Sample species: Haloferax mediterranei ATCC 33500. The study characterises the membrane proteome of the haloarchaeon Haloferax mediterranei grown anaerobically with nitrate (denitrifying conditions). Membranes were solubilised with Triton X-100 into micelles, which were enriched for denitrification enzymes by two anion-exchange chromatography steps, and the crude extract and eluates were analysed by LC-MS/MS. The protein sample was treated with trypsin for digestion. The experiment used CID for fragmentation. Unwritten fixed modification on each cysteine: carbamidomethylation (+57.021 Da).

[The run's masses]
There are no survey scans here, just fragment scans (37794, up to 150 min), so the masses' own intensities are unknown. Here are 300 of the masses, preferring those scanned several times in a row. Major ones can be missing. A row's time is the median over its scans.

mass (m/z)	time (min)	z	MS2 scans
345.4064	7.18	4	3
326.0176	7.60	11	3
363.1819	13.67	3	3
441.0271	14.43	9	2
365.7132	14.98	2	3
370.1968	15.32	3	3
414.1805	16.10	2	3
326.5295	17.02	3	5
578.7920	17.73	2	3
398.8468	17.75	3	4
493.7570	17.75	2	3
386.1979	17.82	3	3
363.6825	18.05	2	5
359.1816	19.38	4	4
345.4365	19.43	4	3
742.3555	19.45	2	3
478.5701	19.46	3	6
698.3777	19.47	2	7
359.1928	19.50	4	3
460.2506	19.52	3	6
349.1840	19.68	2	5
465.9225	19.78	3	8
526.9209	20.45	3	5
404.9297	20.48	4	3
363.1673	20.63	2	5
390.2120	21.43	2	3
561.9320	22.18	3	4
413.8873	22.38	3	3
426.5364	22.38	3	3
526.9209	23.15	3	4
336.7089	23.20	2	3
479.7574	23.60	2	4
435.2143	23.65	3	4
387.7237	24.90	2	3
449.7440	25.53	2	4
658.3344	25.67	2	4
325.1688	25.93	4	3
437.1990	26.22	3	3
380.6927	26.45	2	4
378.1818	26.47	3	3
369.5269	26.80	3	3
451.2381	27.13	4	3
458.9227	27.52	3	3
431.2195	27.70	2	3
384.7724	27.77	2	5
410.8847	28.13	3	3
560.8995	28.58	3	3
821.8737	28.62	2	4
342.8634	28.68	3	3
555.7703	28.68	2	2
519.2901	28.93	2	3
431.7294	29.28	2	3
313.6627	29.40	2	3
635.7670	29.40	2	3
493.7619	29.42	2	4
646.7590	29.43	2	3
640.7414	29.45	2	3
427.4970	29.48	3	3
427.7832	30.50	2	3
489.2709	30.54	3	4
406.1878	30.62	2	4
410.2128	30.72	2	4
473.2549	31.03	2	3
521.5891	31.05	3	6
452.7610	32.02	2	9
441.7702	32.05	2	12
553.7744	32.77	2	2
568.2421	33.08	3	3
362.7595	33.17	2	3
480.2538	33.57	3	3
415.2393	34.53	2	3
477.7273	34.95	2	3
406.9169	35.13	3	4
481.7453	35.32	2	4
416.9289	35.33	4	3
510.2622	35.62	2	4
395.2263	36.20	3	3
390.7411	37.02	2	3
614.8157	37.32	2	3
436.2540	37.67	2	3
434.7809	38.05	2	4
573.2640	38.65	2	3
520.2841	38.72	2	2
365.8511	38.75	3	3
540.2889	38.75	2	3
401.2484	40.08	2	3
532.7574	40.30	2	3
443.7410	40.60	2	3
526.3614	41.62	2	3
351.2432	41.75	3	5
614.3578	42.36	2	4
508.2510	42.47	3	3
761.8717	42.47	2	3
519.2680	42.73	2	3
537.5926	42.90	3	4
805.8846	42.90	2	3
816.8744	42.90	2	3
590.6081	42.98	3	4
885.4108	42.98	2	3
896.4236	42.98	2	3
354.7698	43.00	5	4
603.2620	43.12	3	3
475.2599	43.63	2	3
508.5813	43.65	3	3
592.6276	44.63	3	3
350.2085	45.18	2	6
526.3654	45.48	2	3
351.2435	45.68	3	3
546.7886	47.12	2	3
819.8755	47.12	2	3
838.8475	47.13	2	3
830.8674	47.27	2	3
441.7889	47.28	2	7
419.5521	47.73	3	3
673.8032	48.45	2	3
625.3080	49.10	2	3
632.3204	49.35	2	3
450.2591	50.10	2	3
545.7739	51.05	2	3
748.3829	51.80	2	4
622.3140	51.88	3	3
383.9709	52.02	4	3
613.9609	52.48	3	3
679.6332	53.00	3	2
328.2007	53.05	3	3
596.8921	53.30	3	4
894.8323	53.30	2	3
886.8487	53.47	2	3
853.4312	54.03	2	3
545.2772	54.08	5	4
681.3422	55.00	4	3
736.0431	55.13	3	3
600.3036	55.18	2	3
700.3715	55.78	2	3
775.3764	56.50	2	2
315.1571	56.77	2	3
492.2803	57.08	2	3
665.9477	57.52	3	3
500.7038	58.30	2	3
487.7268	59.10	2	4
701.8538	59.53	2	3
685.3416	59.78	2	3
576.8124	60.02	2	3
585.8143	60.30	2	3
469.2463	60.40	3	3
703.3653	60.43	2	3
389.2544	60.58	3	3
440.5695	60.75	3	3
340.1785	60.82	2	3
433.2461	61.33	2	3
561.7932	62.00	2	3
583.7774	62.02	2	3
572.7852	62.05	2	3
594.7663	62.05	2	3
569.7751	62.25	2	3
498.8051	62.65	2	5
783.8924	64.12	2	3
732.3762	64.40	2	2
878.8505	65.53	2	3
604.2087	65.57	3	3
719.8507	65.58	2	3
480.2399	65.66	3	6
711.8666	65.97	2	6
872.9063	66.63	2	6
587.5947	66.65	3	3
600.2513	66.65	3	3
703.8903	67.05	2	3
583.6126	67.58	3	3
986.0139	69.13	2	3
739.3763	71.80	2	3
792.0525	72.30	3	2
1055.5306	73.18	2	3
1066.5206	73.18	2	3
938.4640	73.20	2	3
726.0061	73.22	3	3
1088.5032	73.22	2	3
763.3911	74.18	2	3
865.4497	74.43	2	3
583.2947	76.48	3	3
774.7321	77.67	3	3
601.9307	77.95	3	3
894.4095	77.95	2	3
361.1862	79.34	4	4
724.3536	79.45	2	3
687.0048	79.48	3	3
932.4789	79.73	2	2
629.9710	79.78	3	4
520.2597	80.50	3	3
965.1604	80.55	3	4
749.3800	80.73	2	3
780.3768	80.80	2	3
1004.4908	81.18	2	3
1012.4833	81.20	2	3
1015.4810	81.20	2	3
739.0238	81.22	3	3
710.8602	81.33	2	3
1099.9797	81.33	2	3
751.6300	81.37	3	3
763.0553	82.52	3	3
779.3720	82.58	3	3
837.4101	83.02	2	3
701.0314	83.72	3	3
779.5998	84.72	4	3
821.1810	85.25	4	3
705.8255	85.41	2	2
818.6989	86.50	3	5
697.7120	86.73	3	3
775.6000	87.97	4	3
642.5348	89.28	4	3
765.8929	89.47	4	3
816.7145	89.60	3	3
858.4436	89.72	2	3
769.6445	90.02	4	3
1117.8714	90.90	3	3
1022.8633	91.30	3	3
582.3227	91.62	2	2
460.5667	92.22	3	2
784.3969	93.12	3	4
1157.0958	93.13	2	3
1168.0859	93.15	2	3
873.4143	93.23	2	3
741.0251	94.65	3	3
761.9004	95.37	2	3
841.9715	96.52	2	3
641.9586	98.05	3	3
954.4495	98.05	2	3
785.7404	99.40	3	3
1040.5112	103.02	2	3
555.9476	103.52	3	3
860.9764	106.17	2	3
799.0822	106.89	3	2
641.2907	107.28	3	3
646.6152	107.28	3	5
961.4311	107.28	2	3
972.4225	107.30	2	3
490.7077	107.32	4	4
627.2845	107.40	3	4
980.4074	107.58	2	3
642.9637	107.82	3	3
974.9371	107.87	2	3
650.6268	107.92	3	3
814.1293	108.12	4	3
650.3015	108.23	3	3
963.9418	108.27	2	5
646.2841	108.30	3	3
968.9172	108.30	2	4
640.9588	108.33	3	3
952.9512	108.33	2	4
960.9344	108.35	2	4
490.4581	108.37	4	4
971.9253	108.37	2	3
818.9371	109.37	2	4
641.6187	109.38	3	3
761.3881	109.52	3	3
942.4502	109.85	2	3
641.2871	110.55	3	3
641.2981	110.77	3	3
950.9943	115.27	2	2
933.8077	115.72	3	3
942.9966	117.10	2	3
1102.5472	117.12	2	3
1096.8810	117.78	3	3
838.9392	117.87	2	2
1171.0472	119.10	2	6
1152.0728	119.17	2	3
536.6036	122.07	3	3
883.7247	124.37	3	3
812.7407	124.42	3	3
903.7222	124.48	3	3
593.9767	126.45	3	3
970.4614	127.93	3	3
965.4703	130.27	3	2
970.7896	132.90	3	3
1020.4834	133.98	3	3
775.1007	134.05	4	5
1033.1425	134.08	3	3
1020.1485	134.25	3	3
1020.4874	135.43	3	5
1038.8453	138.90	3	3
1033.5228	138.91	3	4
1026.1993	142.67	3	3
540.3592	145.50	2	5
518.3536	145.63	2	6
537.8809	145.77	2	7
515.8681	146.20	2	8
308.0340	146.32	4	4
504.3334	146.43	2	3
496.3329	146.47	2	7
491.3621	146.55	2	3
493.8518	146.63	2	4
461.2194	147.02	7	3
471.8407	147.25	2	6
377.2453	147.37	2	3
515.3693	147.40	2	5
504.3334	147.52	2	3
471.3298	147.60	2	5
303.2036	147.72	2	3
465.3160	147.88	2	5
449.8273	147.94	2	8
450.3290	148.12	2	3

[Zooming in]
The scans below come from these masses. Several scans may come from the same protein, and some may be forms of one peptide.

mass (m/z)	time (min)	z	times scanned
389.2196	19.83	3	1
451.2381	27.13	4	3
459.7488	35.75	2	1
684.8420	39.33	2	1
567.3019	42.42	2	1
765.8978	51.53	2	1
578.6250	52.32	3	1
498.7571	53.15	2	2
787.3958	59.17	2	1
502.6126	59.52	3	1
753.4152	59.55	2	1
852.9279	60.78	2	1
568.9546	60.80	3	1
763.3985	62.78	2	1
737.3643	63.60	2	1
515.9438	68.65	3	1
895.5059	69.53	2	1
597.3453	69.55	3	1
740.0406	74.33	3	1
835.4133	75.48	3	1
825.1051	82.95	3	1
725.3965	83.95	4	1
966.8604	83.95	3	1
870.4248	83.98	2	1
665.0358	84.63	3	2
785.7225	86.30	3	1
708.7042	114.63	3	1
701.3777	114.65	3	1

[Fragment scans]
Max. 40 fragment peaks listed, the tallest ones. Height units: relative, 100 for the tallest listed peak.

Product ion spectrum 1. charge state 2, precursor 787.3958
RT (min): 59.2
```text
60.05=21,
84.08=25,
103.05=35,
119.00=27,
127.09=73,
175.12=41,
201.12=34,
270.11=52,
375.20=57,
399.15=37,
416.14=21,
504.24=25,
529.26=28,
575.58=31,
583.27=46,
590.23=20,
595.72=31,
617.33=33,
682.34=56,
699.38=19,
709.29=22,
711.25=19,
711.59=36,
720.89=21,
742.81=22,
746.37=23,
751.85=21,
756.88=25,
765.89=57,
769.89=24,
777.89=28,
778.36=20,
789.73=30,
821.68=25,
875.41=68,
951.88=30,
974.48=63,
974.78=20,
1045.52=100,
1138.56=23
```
Fragment matches:
175.12	y1
375.20	y3
504.24	y4
617.33	y5
746.37	y6
875.41	y7
974.48	y8
1045.52	y9
529.26	b4
699.38	b6
270.11	b2-NH3
399.15	b3-NH3
583.27	b5-NH3
682.34	b6-NH3
First choice: K(+43.01)DELAVEELEAER
How sure: low, 60%
Not ruled out: (+43.01)-KDELAVEELEAER (very low, 25%); something else (very low, 15%)

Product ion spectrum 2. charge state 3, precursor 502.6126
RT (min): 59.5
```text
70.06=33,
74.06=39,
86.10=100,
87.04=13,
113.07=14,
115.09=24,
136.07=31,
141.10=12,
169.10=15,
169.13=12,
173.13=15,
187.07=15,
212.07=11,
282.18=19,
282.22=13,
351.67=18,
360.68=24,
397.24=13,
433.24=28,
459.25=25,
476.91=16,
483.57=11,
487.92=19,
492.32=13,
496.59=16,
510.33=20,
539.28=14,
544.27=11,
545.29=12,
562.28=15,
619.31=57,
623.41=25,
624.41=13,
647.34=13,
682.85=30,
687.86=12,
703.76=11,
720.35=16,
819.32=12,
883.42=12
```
Fragment matches:
74.06	y1++
433.24	y4
562.28	y5
619.31	y6
720.35	y7
360.68	y7++
883.42	y8
510.33	b5
623.41	b6
544.27	y5-H2O
351.67	y7-H2O++
539.28	y10-H2O++
687.86	y13-H2O++
492.32	b5-H2O
282.22	a3
187.07	internal GE
397.24	internal PVTV
70.06	immonium P
86.10	immonium L/I
136.07	immonium Y
First choice: LPVTVIYTGEGQTK
How sure: very high, 99%

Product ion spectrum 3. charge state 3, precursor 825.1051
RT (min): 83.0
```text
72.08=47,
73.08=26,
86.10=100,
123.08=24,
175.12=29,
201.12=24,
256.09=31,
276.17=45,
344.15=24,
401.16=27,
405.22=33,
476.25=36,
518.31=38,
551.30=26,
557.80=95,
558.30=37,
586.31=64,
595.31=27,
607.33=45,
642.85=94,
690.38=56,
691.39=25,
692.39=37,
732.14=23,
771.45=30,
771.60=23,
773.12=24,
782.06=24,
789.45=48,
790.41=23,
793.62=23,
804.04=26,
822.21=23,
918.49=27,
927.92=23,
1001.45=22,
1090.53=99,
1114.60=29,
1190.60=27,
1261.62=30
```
Fragment matches:
276.17	y2
476.25	y4
690.38	y6
789.45	y7
918.49	y8
1090.53	y10
595.31	y11++
518.31	b5
771.45	b8
1114.60	b11
557.80	b11++
607.33	b12++
642.85	b13++
692.39	b14++
586.31	y11-H2O++
201.12	internal VT
344.15	internal LDD
72.08	immonium V
86.10	immonium L/I
First choice: IPAHVPGVLDDVAVGDEVTIAETR
How sure: high, 90%

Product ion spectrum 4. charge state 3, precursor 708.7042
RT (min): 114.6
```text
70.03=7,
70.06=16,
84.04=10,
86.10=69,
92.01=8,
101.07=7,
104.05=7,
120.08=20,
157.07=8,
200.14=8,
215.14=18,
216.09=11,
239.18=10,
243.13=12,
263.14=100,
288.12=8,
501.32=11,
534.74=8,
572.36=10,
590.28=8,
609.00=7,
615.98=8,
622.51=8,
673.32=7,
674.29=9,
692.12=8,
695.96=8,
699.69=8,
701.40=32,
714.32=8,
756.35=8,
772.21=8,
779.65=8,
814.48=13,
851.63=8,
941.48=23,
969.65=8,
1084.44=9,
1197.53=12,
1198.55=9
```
Fragment matches:
501.32	y4
572.36	y5
701.40	y6
814.48	y7
941.48	y17++
243.13	b2
1084.44	b10
1197.53	b11
215.14	a2
84.04	immonium E-H2O
86.10	immonium L/I
120.08	immonium F
First choice: ELSQEFAEAGLILEAVQVR and a sodium ion in place of a proton (+21.982 Da), position not fixed by the fragments
How sure: low, 40%
Not ruled out: something else (low, 60%)

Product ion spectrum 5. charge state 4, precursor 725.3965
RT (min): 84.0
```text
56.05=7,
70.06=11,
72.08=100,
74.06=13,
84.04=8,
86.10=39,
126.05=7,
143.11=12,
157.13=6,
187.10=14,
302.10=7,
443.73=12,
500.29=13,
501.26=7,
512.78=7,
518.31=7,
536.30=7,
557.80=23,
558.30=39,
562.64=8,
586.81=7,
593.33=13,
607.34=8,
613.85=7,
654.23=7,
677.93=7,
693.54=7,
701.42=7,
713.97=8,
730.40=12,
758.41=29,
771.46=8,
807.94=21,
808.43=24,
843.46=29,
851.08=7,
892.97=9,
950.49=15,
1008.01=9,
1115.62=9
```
Relative to scan 3, this peptide measures about 425.26 Da heavier. Recurring here: scan 3's b5, b8, b11++ and b12++. Shifted by that mass, divided by the ion's charge: that scan's y2 to 701.42 (y6 here), y11++ to 807.94 (y15++ here).
Fragment matches:
74.06	y1++
701.42	y6
758.41	y14++
807.94	y15++
843.46	y16++
562.64	y16+++
950.49	y18++
1008.01	y19++
518.31	b5
771.46	b8
500.29	b10++
557.80	b11++
607.34	b12++
70.06	immonium P
72.08	immonium V
84.04	immonium E-H2O
86.10	immonium L/I
First choice: IPAHVPGVLDDVAVGDEVTIAETRPLSK
How sure: high, 90%

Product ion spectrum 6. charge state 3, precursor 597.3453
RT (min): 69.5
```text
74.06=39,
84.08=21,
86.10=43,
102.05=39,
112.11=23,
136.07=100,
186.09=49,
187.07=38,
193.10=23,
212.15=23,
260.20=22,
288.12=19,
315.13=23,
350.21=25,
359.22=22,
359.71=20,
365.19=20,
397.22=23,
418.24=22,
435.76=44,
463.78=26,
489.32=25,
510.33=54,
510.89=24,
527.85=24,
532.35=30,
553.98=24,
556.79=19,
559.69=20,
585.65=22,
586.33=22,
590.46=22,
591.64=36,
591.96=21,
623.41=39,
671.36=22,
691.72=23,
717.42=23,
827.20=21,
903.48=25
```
Fragment matches:
532.35	y4
717.42	y6
359.22	y6++
903.48	y8
510.33	b5
623.41	b6
350.21	y6-H2O++
288.12	internal TGE
315.13	internal EGQ
74.06	immonium T
84.08	immonium K-NH3
86.10	immonium L/I
102.05	immonium E
136.07	immonium Y
First choice: LPVTVIYTGEGQTKLK(+43.01)
How sure: very low, 25%
Not ruled out: LPVTVIYTGEGQTK(+43.01)LK (very low, 15%); something else (low, 60%)

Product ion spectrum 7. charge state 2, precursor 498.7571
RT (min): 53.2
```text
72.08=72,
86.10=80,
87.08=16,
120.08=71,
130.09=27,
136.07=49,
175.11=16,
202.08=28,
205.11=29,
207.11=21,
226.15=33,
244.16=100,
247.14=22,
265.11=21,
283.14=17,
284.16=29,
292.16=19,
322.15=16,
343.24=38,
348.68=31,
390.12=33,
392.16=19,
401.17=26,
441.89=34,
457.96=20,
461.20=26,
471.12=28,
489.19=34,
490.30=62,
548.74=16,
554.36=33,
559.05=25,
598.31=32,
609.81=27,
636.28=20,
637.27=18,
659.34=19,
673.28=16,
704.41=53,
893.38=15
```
Fragment matches:
244.16	y2
343.24	y3
490.30	y4
704.41	y6
130.09	y1-NH3
390.12	b3-H2O
489.19	b4-H2O
72.08	immonium V
120.08	immonium F
First choice: EYDVFVPK
How sure: very high, 99%

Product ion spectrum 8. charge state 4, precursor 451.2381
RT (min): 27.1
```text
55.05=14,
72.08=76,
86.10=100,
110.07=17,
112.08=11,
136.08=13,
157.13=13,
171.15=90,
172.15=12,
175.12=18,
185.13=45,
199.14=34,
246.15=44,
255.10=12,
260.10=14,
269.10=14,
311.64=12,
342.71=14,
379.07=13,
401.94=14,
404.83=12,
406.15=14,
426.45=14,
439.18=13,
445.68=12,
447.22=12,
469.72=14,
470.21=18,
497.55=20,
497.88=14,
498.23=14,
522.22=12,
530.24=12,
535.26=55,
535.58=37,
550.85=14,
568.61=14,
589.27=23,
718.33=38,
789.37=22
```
Fragment matches: nothing assigned
First choice: not identified

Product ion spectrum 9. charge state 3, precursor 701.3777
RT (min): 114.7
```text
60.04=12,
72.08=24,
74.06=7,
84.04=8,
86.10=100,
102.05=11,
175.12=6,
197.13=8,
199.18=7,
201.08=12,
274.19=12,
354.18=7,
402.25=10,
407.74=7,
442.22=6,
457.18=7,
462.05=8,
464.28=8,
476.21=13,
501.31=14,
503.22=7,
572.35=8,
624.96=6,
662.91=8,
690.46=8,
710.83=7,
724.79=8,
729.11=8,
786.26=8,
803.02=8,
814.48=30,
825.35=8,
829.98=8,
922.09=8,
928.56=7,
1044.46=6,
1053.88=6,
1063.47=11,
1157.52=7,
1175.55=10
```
Fragment matches:
175.12	y1
274.19	y2
402.25	y3
501.31	y4
572.35	y5
814.48	y7
407.74	y7++
464.28	y8++
1175.55	b11
1044.46	b10-H2O
1157.52	b11-H2O
102.05	a1
201.08	internal AE
72.08	immonium V
86.10	immonium L/I
First choice: ELSQEFAEAGLILEAVQVR
How sure: high, 90%

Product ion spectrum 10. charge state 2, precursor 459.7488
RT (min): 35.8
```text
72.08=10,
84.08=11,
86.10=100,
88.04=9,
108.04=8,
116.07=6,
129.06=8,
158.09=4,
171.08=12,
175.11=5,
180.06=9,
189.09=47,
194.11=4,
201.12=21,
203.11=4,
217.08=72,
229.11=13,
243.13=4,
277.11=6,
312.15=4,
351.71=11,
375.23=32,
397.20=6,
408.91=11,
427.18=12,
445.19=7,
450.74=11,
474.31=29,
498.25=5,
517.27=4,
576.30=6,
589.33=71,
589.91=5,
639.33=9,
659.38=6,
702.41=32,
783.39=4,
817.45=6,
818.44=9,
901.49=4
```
Fragment matches:
375.23	y3
474.31	y4
589.33	y5
702.41	y6
351.71	y6++
817.45	y7
217.08	b2
445.19	b4
312.15	b3-H2O
427.18	b4-H2O
189.09	a2
450.74	p-H2O++
201.12	internal VT
72.08	immonium V
86.10	immonium L/I
88.04	immonium D
First choice: TDIDVTVR
How sure: very high, 99%

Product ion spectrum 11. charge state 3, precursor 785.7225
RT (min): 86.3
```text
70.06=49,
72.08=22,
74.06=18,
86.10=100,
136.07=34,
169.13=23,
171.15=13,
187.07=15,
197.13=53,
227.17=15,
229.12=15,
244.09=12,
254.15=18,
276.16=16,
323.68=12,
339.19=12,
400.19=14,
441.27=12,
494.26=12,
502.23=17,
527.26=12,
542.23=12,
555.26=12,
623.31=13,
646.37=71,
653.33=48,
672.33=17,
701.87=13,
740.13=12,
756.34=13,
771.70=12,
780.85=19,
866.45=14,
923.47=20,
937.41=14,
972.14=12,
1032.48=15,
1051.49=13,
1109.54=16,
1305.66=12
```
Fragment matches:
646.37	y5
323.68	y5++
866.45	y7
923.47	y8
1109.54	y10
555.26	y10++
1305.66	y12
653.33	y12++
229.12	b2
937.41	b8
756.34	b7-H2O
1032.48	b9-H2O
169.13	internal PV-CO
187.07	internal GE
197.13	internal PV
244.09	internal GEG
70.06	immonium P
72.08	immonium V
74.06	immonium T
86.10	immonium L/I
136.07	immonium Y
First choice: LDETDTVYIPVGEGGYPQFVR
How sure: high, 90%

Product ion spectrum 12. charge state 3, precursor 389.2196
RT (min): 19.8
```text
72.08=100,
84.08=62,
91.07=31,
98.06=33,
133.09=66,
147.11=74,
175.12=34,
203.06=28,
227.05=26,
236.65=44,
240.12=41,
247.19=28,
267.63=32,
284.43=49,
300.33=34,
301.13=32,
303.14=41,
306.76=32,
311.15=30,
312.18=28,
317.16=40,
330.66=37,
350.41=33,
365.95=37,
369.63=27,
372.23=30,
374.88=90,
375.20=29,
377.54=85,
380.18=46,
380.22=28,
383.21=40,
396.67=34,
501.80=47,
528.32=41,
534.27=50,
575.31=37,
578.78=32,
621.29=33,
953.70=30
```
Fragment matches: nothing assigned
First choice: unidentified

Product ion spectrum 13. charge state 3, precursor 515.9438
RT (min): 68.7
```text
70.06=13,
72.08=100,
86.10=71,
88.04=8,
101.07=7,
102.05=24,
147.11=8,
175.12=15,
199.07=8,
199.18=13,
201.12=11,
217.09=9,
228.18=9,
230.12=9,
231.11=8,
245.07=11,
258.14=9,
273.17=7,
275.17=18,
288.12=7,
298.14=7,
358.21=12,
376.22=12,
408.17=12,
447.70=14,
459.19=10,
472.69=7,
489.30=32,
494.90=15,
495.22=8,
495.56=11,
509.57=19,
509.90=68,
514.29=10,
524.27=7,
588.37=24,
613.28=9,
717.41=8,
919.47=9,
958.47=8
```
Fragment matches:
147.11	y1
275.17	y2
376.22	y3
489.30	y4
588.37	y5
717.41	y6
919.47	y8
514.29	b5
958.47	b9
358.21	y3-H2O
199.18	a2
201.12	internal SL
245.07	internal DE
288.12	internal AES
72.08	immonium V
86.10	immonium L/I
88.04	immonium D
101.07	immonium Q
102.05	immonium E
First choice: ILAESLSDEVLTQK
How sure: high, 90%

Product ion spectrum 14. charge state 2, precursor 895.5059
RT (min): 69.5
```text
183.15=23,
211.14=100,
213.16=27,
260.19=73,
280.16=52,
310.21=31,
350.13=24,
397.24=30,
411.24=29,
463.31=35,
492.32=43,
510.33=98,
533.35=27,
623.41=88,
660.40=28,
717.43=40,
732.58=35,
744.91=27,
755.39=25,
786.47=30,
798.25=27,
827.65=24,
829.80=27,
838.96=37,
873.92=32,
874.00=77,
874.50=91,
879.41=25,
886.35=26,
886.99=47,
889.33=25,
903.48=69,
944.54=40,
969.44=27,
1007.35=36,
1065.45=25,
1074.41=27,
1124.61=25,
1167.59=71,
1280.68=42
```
Against scan 2, this peptide measures about 284.18 Da heavier. Recurring here: scan 2's b5 and b6. Moved by the same mass: that scan's y4 to 717.43 (y6 here), y6 to 903.48 (y8 here), y8 to 1167.59 (y10 here).
Fragment matches:
260.19	y2
660.40	y5
717.43	y6
903.48	y8
1167.59	y10
1280.68	y11
838.96	y15++
211.14	b2
310.21	b3
510.33	b5
623.41	b6
786.47	b7
944.54	b9
492.32	b5-H2O
183.15	a2
886.99	p-NH3++
First choice: LPVTVIYTGEGQTK(+43.01)LK
How sure: moderate, 80%
Not ruled out: something else (very low, 20%)

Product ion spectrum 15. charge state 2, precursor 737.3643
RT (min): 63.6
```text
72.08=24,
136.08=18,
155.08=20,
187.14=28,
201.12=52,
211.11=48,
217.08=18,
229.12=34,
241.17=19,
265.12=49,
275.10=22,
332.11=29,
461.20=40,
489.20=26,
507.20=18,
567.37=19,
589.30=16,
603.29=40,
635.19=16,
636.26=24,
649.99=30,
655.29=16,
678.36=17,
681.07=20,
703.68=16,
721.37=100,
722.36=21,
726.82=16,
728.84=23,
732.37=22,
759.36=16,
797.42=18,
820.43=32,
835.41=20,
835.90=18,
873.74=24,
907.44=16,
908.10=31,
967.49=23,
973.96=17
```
Fragment matches:
721.37	y5
820.43	y6
967.49	y7
507.20	b4
275.10	b2-H2O
489.20	b4-H2O
636.26	b5-H2O
265.12	a2
728.84	p-NH3++
72.08	immonium V
136.08	immonium Y
First choice: EYDVFVPK(+43.01)YDR
How sure: very low, 35%
Not ruled out: something else (moderate, 65%)

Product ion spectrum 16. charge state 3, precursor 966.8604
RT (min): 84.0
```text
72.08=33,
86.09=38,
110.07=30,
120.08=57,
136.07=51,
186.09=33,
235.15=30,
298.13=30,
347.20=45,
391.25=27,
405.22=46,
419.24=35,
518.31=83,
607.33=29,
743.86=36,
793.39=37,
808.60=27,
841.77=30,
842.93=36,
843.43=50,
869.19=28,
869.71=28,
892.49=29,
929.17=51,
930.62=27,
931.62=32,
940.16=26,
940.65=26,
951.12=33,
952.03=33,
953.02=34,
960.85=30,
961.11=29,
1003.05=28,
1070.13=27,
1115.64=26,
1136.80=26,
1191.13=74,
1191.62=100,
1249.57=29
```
Against scan 3, the neutral mass is about 425.27 Da heavier. The peaks in common include scan 3's b5 and b12++. Moved by the same mass: that scan's y6 to 1115.64 (y10 here).
Fragment matches:
1115.64	y10
1191.13	y23++
419.24	b4
518.31	b5
607.33	b12++
842.93	b17++
960.85	p-H2O+++
405.22	internal PAHV
72.08	immonium V
86.09	immonium L/I
110.07	immonium H
843.43	b17++ isotope
First choice: IPAHVPGVLDDVAVGDEVTIAETRPLSK
How sure: low, 60%
Not ruled out: something else (low, 40%)

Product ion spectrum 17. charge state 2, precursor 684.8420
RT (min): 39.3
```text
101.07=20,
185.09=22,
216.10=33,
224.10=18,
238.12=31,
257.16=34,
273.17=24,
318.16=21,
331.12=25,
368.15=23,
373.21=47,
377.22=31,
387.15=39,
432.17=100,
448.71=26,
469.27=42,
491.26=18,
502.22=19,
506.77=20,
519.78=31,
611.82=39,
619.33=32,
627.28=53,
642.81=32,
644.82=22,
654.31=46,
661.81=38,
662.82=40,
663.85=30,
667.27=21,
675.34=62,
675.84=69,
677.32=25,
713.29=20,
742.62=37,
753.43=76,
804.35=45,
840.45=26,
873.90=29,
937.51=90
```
Fragment matches:
373.21	y3
753.43	y7
377.22	y7++
840.45	y8
937.51	y9
519.78	y10++
331.12	b3
432.17	b4
675.84	p-H2O++
First choice: (+42.01)-SSNTPSPPSVTPR
How sure: high, 90%

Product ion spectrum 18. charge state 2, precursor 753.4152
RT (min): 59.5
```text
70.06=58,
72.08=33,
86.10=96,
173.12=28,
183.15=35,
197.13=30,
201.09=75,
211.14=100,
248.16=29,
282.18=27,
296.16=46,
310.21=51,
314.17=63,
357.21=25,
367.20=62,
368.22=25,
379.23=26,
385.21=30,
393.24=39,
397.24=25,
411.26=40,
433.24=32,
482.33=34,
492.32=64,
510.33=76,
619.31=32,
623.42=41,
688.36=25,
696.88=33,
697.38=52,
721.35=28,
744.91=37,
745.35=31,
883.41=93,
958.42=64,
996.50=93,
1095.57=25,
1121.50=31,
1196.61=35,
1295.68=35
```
The same neutral mass as scan 2, in a different charge state and at about the same time. Shared peaks include scan 2's b5, b6, y4, y6 and y8.
Fragment matches:
248.16	y2
433.24	y4
619.31	y6
883.41	y8
996.50	y9
1095.57	y10
1196.61	y11
1295.68	y12
696.88	y13++
211.14	b2
310.21	b3
411.26	b4
510.33	b5
623.42	b6
688.36	y13-NH3++
393.24	b4-H2O
492.32	b5-H2O
183.15	a2
482.33	a5
744.91	p-NH3++
197.13	internal PV
397.24	internal PVTV
70.06	immonium P
72.08	immonium V
86.10	immonium L/I
697.38	y13++ isotope
First choice: LPVTVIYTGEGQTK
How sure: very high, 99%

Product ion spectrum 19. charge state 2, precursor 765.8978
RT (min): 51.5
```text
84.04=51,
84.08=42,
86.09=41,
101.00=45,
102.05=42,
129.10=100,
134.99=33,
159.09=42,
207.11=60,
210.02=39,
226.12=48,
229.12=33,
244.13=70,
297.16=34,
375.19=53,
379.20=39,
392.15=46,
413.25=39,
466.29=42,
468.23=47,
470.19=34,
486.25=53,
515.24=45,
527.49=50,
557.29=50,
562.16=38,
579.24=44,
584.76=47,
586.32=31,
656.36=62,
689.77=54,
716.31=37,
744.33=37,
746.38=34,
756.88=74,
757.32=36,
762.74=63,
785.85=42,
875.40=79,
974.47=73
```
Fragment matches:
375.19	y3
875.40	y7
974.47	y8
244.13	b2
486.25	b4
557.29	b5
656.36	b6
226.12	b2-H2O
468.23	b4-H2O
756.88	p-H2O++
84.04	immonium E-H2O
84.08	immonium K-NH3
86.09	immonium L/I
102.05	immonium E
First choice: KDELAVEELEAER
How sure: high, 90%

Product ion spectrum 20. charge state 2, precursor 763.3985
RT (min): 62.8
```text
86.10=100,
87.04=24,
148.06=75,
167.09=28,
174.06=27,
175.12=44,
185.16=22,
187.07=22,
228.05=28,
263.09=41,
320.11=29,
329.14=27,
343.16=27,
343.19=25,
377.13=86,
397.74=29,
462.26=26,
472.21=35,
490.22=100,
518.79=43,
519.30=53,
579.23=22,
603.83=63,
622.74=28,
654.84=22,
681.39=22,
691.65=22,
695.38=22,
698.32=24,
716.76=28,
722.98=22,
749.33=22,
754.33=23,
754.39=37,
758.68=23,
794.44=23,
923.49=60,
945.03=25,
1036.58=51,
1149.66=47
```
Fragment matches:
148.06	y1
263.09	y2
320.11	y3
377.13	y4
490.22	y5
695.38	b6
794.44	b7
397.74	b7++
923.49	b8
462.26	b8++
1036.58	b9
518.79	b9++
1149.66	b10
603.83	b11++
472.21	y5-H2O
343.16	b3-NH3
754.39	p-H2O++
86.10	immonium L/I
First choice: TK(+43.01)SHVVVEIIGGDE
How sure: moderate, 70%
Not ruled out: (+43.01)-TKSHVVVEIIGGDE (very low, 10%); something else (very low, 20%)

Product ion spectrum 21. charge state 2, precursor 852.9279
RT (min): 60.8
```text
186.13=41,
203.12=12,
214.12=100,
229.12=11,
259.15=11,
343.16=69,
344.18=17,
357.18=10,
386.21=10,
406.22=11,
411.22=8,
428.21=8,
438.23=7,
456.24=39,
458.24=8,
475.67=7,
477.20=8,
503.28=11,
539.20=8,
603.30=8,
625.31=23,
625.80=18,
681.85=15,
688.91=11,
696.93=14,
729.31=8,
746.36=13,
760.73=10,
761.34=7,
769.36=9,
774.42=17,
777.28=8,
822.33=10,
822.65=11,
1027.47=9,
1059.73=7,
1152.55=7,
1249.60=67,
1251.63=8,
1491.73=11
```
Fragment matches:
503.28	y4
1152.55	y10
1249.60	y11
625.31	y11++
681.85	y12++
1491.73	y13
746.36	y13++
214.12	b2
343.16	b3
456.24	b4
769.36	b7
386.21	y3-H2O
438.23	b4-H2O
186.13	a2
229.12	internal VE
477.20	internal PSEY
First choice: NVELPSEYAQAVEQK
How sure: high, 90%

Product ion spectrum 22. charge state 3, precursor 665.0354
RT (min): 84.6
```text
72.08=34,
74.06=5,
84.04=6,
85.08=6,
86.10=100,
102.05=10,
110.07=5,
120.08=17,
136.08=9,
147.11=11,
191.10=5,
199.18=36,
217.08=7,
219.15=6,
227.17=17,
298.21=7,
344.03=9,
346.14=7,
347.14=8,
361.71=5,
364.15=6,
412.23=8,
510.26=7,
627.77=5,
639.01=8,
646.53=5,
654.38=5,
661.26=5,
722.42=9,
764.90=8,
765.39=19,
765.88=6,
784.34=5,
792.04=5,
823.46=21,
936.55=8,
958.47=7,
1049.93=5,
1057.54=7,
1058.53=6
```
Fragment matches:
147.11	y1
722.42	y5
361.71	y5++
823.46	y6
412.23	y6++
936.55	y7
227.17	b2
298.21	b3
958.47	b9
1057.54	b10
199.18	a2
217.08	internal ES
72.08	immonium V
84.04	immonium E-H2O
86.10	immonium L/I
102.05	immonium E
136.08	immonium Y
First choice: ILAESLSDEVLTQK(+43.01)YIK
How sure: very low, 35%
Not ruled out: something else (moderate, 65%)

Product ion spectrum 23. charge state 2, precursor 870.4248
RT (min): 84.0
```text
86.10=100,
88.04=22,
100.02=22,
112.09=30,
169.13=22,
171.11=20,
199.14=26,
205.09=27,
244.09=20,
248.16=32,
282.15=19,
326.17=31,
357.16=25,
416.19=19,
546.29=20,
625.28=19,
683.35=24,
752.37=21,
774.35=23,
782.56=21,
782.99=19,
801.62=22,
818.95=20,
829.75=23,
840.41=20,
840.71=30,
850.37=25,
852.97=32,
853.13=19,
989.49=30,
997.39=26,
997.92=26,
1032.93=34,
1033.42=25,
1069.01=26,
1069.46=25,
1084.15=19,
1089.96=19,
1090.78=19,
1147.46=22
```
Fragment matches: nothing assigned
First choice: no reliable match

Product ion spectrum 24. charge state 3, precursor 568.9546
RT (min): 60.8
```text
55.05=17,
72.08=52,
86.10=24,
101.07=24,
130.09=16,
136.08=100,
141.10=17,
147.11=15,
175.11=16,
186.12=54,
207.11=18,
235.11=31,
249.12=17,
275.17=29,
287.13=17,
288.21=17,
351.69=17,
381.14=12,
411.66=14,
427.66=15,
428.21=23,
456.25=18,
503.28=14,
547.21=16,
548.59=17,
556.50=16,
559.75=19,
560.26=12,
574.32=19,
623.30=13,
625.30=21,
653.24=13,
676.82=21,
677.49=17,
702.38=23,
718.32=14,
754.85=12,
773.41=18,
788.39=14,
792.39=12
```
Same neutral mass as scan 21, in a different charge state and at about the same time. The peaks in common include that scan's b4, y4 and y11++.
Fragment matches:
275.17	y2
503.28	y4
574.32	y5
702.38	y6
351.69	y6++
773.41	y7
625.30	y11++
456.25	b4
130.09	y1-NH3
623.30	b6-NH3
186.12	a2
207.11	internal YA-CO
235.11	internal YA
72.08	immonium V
86.10	immonium L/I
101.07	immonium Q
136.08	immonium Y
First choice: NVELPSEYAQAVEQK
How sure: high, 90%

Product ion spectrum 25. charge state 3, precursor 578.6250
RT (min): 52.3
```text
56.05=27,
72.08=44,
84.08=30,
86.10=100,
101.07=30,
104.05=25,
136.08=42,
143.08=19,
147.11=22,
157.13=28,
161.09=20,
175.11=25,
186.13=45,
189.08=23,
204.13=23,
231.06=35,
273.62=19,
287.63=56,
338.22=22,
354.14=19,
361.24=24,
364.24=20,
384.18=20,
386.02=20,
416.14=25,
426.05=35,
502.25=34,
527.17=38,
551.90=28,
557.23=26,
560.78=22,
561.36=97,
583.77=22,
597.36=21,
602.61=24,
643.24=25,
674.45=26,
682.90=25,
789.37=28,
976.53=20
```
Fragment matches:
147.11	y1
361.24	y3
561.36	y5
674.45	y6
364.24	y7-H2O++
416.14	internal QGDD
72.08	immonium V
86.10	immonium L/I
101.07	immonium Q
First choice: STEGAQQGDDAITVLTK
How sure: high, 90%

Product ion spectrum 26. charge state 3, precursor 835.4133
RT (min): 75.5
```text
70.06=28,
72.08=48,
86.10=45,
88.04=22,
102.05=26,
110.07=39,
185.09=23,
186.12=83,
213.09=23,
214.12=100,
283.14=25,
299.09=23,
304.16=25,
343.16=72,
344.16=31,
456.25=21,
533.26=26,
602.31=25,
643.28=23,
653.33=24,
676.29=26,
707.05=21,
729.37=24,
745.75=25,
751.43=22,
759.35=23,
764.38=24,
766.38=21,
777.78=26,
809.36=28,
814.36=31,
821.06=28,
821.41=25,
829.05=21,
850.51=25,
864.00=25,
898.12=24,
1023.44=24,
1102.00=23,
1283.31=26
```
Fragment matches: nothing assigned
First choice: no confident match

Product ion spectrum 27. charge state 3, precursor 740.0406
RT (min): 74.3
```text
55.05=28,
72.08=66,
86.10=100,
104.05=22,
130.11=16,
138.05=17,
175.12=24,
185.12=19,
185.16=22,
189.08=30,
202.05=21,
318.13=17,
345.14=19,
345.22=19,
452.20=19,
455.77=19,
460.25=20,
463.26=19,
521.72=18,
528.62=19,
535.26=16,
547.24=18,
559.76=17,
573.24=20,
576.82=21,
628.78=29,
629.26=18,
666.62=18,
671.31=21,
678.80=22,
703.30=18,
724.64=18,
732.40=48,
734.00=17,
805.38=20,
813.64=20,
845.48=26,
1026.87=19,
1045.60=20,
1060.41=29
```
Fragment matches:
175.12	y1
345.22	y3
460.25	y4
732.40	y6
845.48	y7
1045.60	y9
189.08	b2
318.13	b3
1060.41	b11
72.08	immonium V
86.10	immonium L/I
First choice: STEGAQQGDDAITVLTK(+43.01)DGLR
How sure: low, 40%
Not ruled out: something else (low, 60%)

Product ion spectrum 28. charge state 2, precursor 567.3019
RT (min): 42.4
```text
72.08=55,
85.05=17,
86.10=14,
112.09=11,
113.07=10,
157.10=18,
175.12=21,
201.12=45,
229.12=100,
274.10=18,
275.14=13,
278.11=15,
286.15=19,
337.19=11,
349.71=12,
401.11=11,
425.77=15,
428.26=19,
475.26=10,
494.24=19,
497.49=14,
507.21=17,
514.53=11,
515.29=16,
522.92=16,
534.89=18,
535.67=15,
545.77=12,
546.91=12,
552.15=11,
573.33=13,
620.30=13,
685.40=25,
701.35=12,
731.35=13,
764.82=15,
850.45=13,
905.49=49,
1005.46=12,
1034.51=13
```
Fragment matches:
175.12	y1
428.26	y4
515.29	y5
685.40	y7
905.49	y9
1034.51	y10
229.12	b2
286.15	b3
201.12	a2
72.08	immonium V
86.10	immonium L/I
First choice: VEGYGLSGPVR
How sure: very high, 99%

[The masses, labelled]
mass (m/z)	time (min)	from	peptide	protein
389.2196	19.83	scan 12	unknown	-
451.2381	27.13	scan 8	unknown	-
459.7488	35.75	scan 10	TDIDVTVR	hflC
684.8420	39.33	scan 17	(+42.01)-SSNTPSPPSVTPR	hflC
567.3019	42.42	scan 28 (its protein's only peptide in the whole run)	VEGYGLSGPVR	Uncharacterized protein (I3R320) (rests on one peptide)
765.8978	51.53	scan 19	KDELAVEELEAER	hflC
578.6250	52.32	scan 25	STEGAQQGDDAITVLTK	hflC
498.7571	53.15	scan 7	EYDVFVPK	rpsQ
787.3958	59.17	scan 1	K(+43.01)DELAVEELEAER (site uncertain)	hflC
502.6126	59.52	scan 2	LPVTVIYTGEGQTK	hflC
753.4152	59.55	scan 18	LPVTVIYTGEGQTK	hflC
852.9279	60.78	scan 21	NVELPSEYAQAVEQK	hflC
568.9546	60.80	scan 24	NVELPSEYAQAVEQK	hflC
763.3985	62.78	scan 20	TK(+43.01)SHVVVEIIGGDE (uncertain)	rpsQ, if the peptide is right
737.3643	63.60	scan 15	EYDVFVPK(+43.01)YDR (only a guess)	rpsQ, if the peptide is right
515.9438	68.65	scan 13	ILAESLSDEVLTQK	hflC
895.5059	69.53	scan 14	LPVTVIYTGEGQTK(+43.01)LK (uncertain)	hflC, if the peptide is right
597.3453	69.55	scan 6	LPVTVIYTGEGQTKLK(+43.01) (only a guess)	hflC, if the peptide is right
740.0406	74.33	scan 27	STEGAQQGDDAITVLTK(+43.01)DGLR (only a guess)	hflC, if the peptide is right
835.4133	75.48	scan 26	unknown	-
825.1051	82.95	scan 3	IPAHVPGVLDDVAVGDEVTIAETR	rpsQ
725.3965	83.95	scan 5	IPAHVPGVLDDVAVGDEVTIAETRPLSK	rpsQ
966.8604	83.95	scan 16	IPAHVPGVLDDVAVGDEVTIAETRPLSK (uncertain)	rpsQ, if the peptide is right
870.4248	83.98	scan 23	unknown	-
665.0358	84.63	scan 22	ILAESLSDEVLTQK(+43.01)YIK (only a guess)	hflC, if the peptide is right
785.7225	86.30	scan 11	LDETDTVYIPVGEGGYPQFVR	hflC
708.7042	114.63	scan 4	ELSQEFAEAGLILEAVQVR plus a sodium ion in place of a proton (+21.982 Da), site not determined (only a guess)	hflC, if the peptide is right
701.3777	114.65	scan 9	ELSQEFAEAGLILEAVQVR	hflC

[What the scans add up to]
- Scans 1, 2, 9, 10, 11, 13, 17, 18, 19, 21, 24 and 25: 9 peptides of Membrane protease subunit, stomatin/prohibitin (hflC, I3R0Y1). These scans cover residues 2-14, 92-108, 113-120, 161-174, 182-215, 226-238, 252-265 and 270-290 of its 332 residues. Scans 4, 6, 14, 22 and 27 may belong here too.
- Scans 3, 5 and 7: 3 peptides of Small ribosomal subunit protein uS17 (rpsQ, I3R7Q0). These scans cover residues 55-62 and 73-100 of its 114 residues. Scans 15, 16 and 20 may belong here too.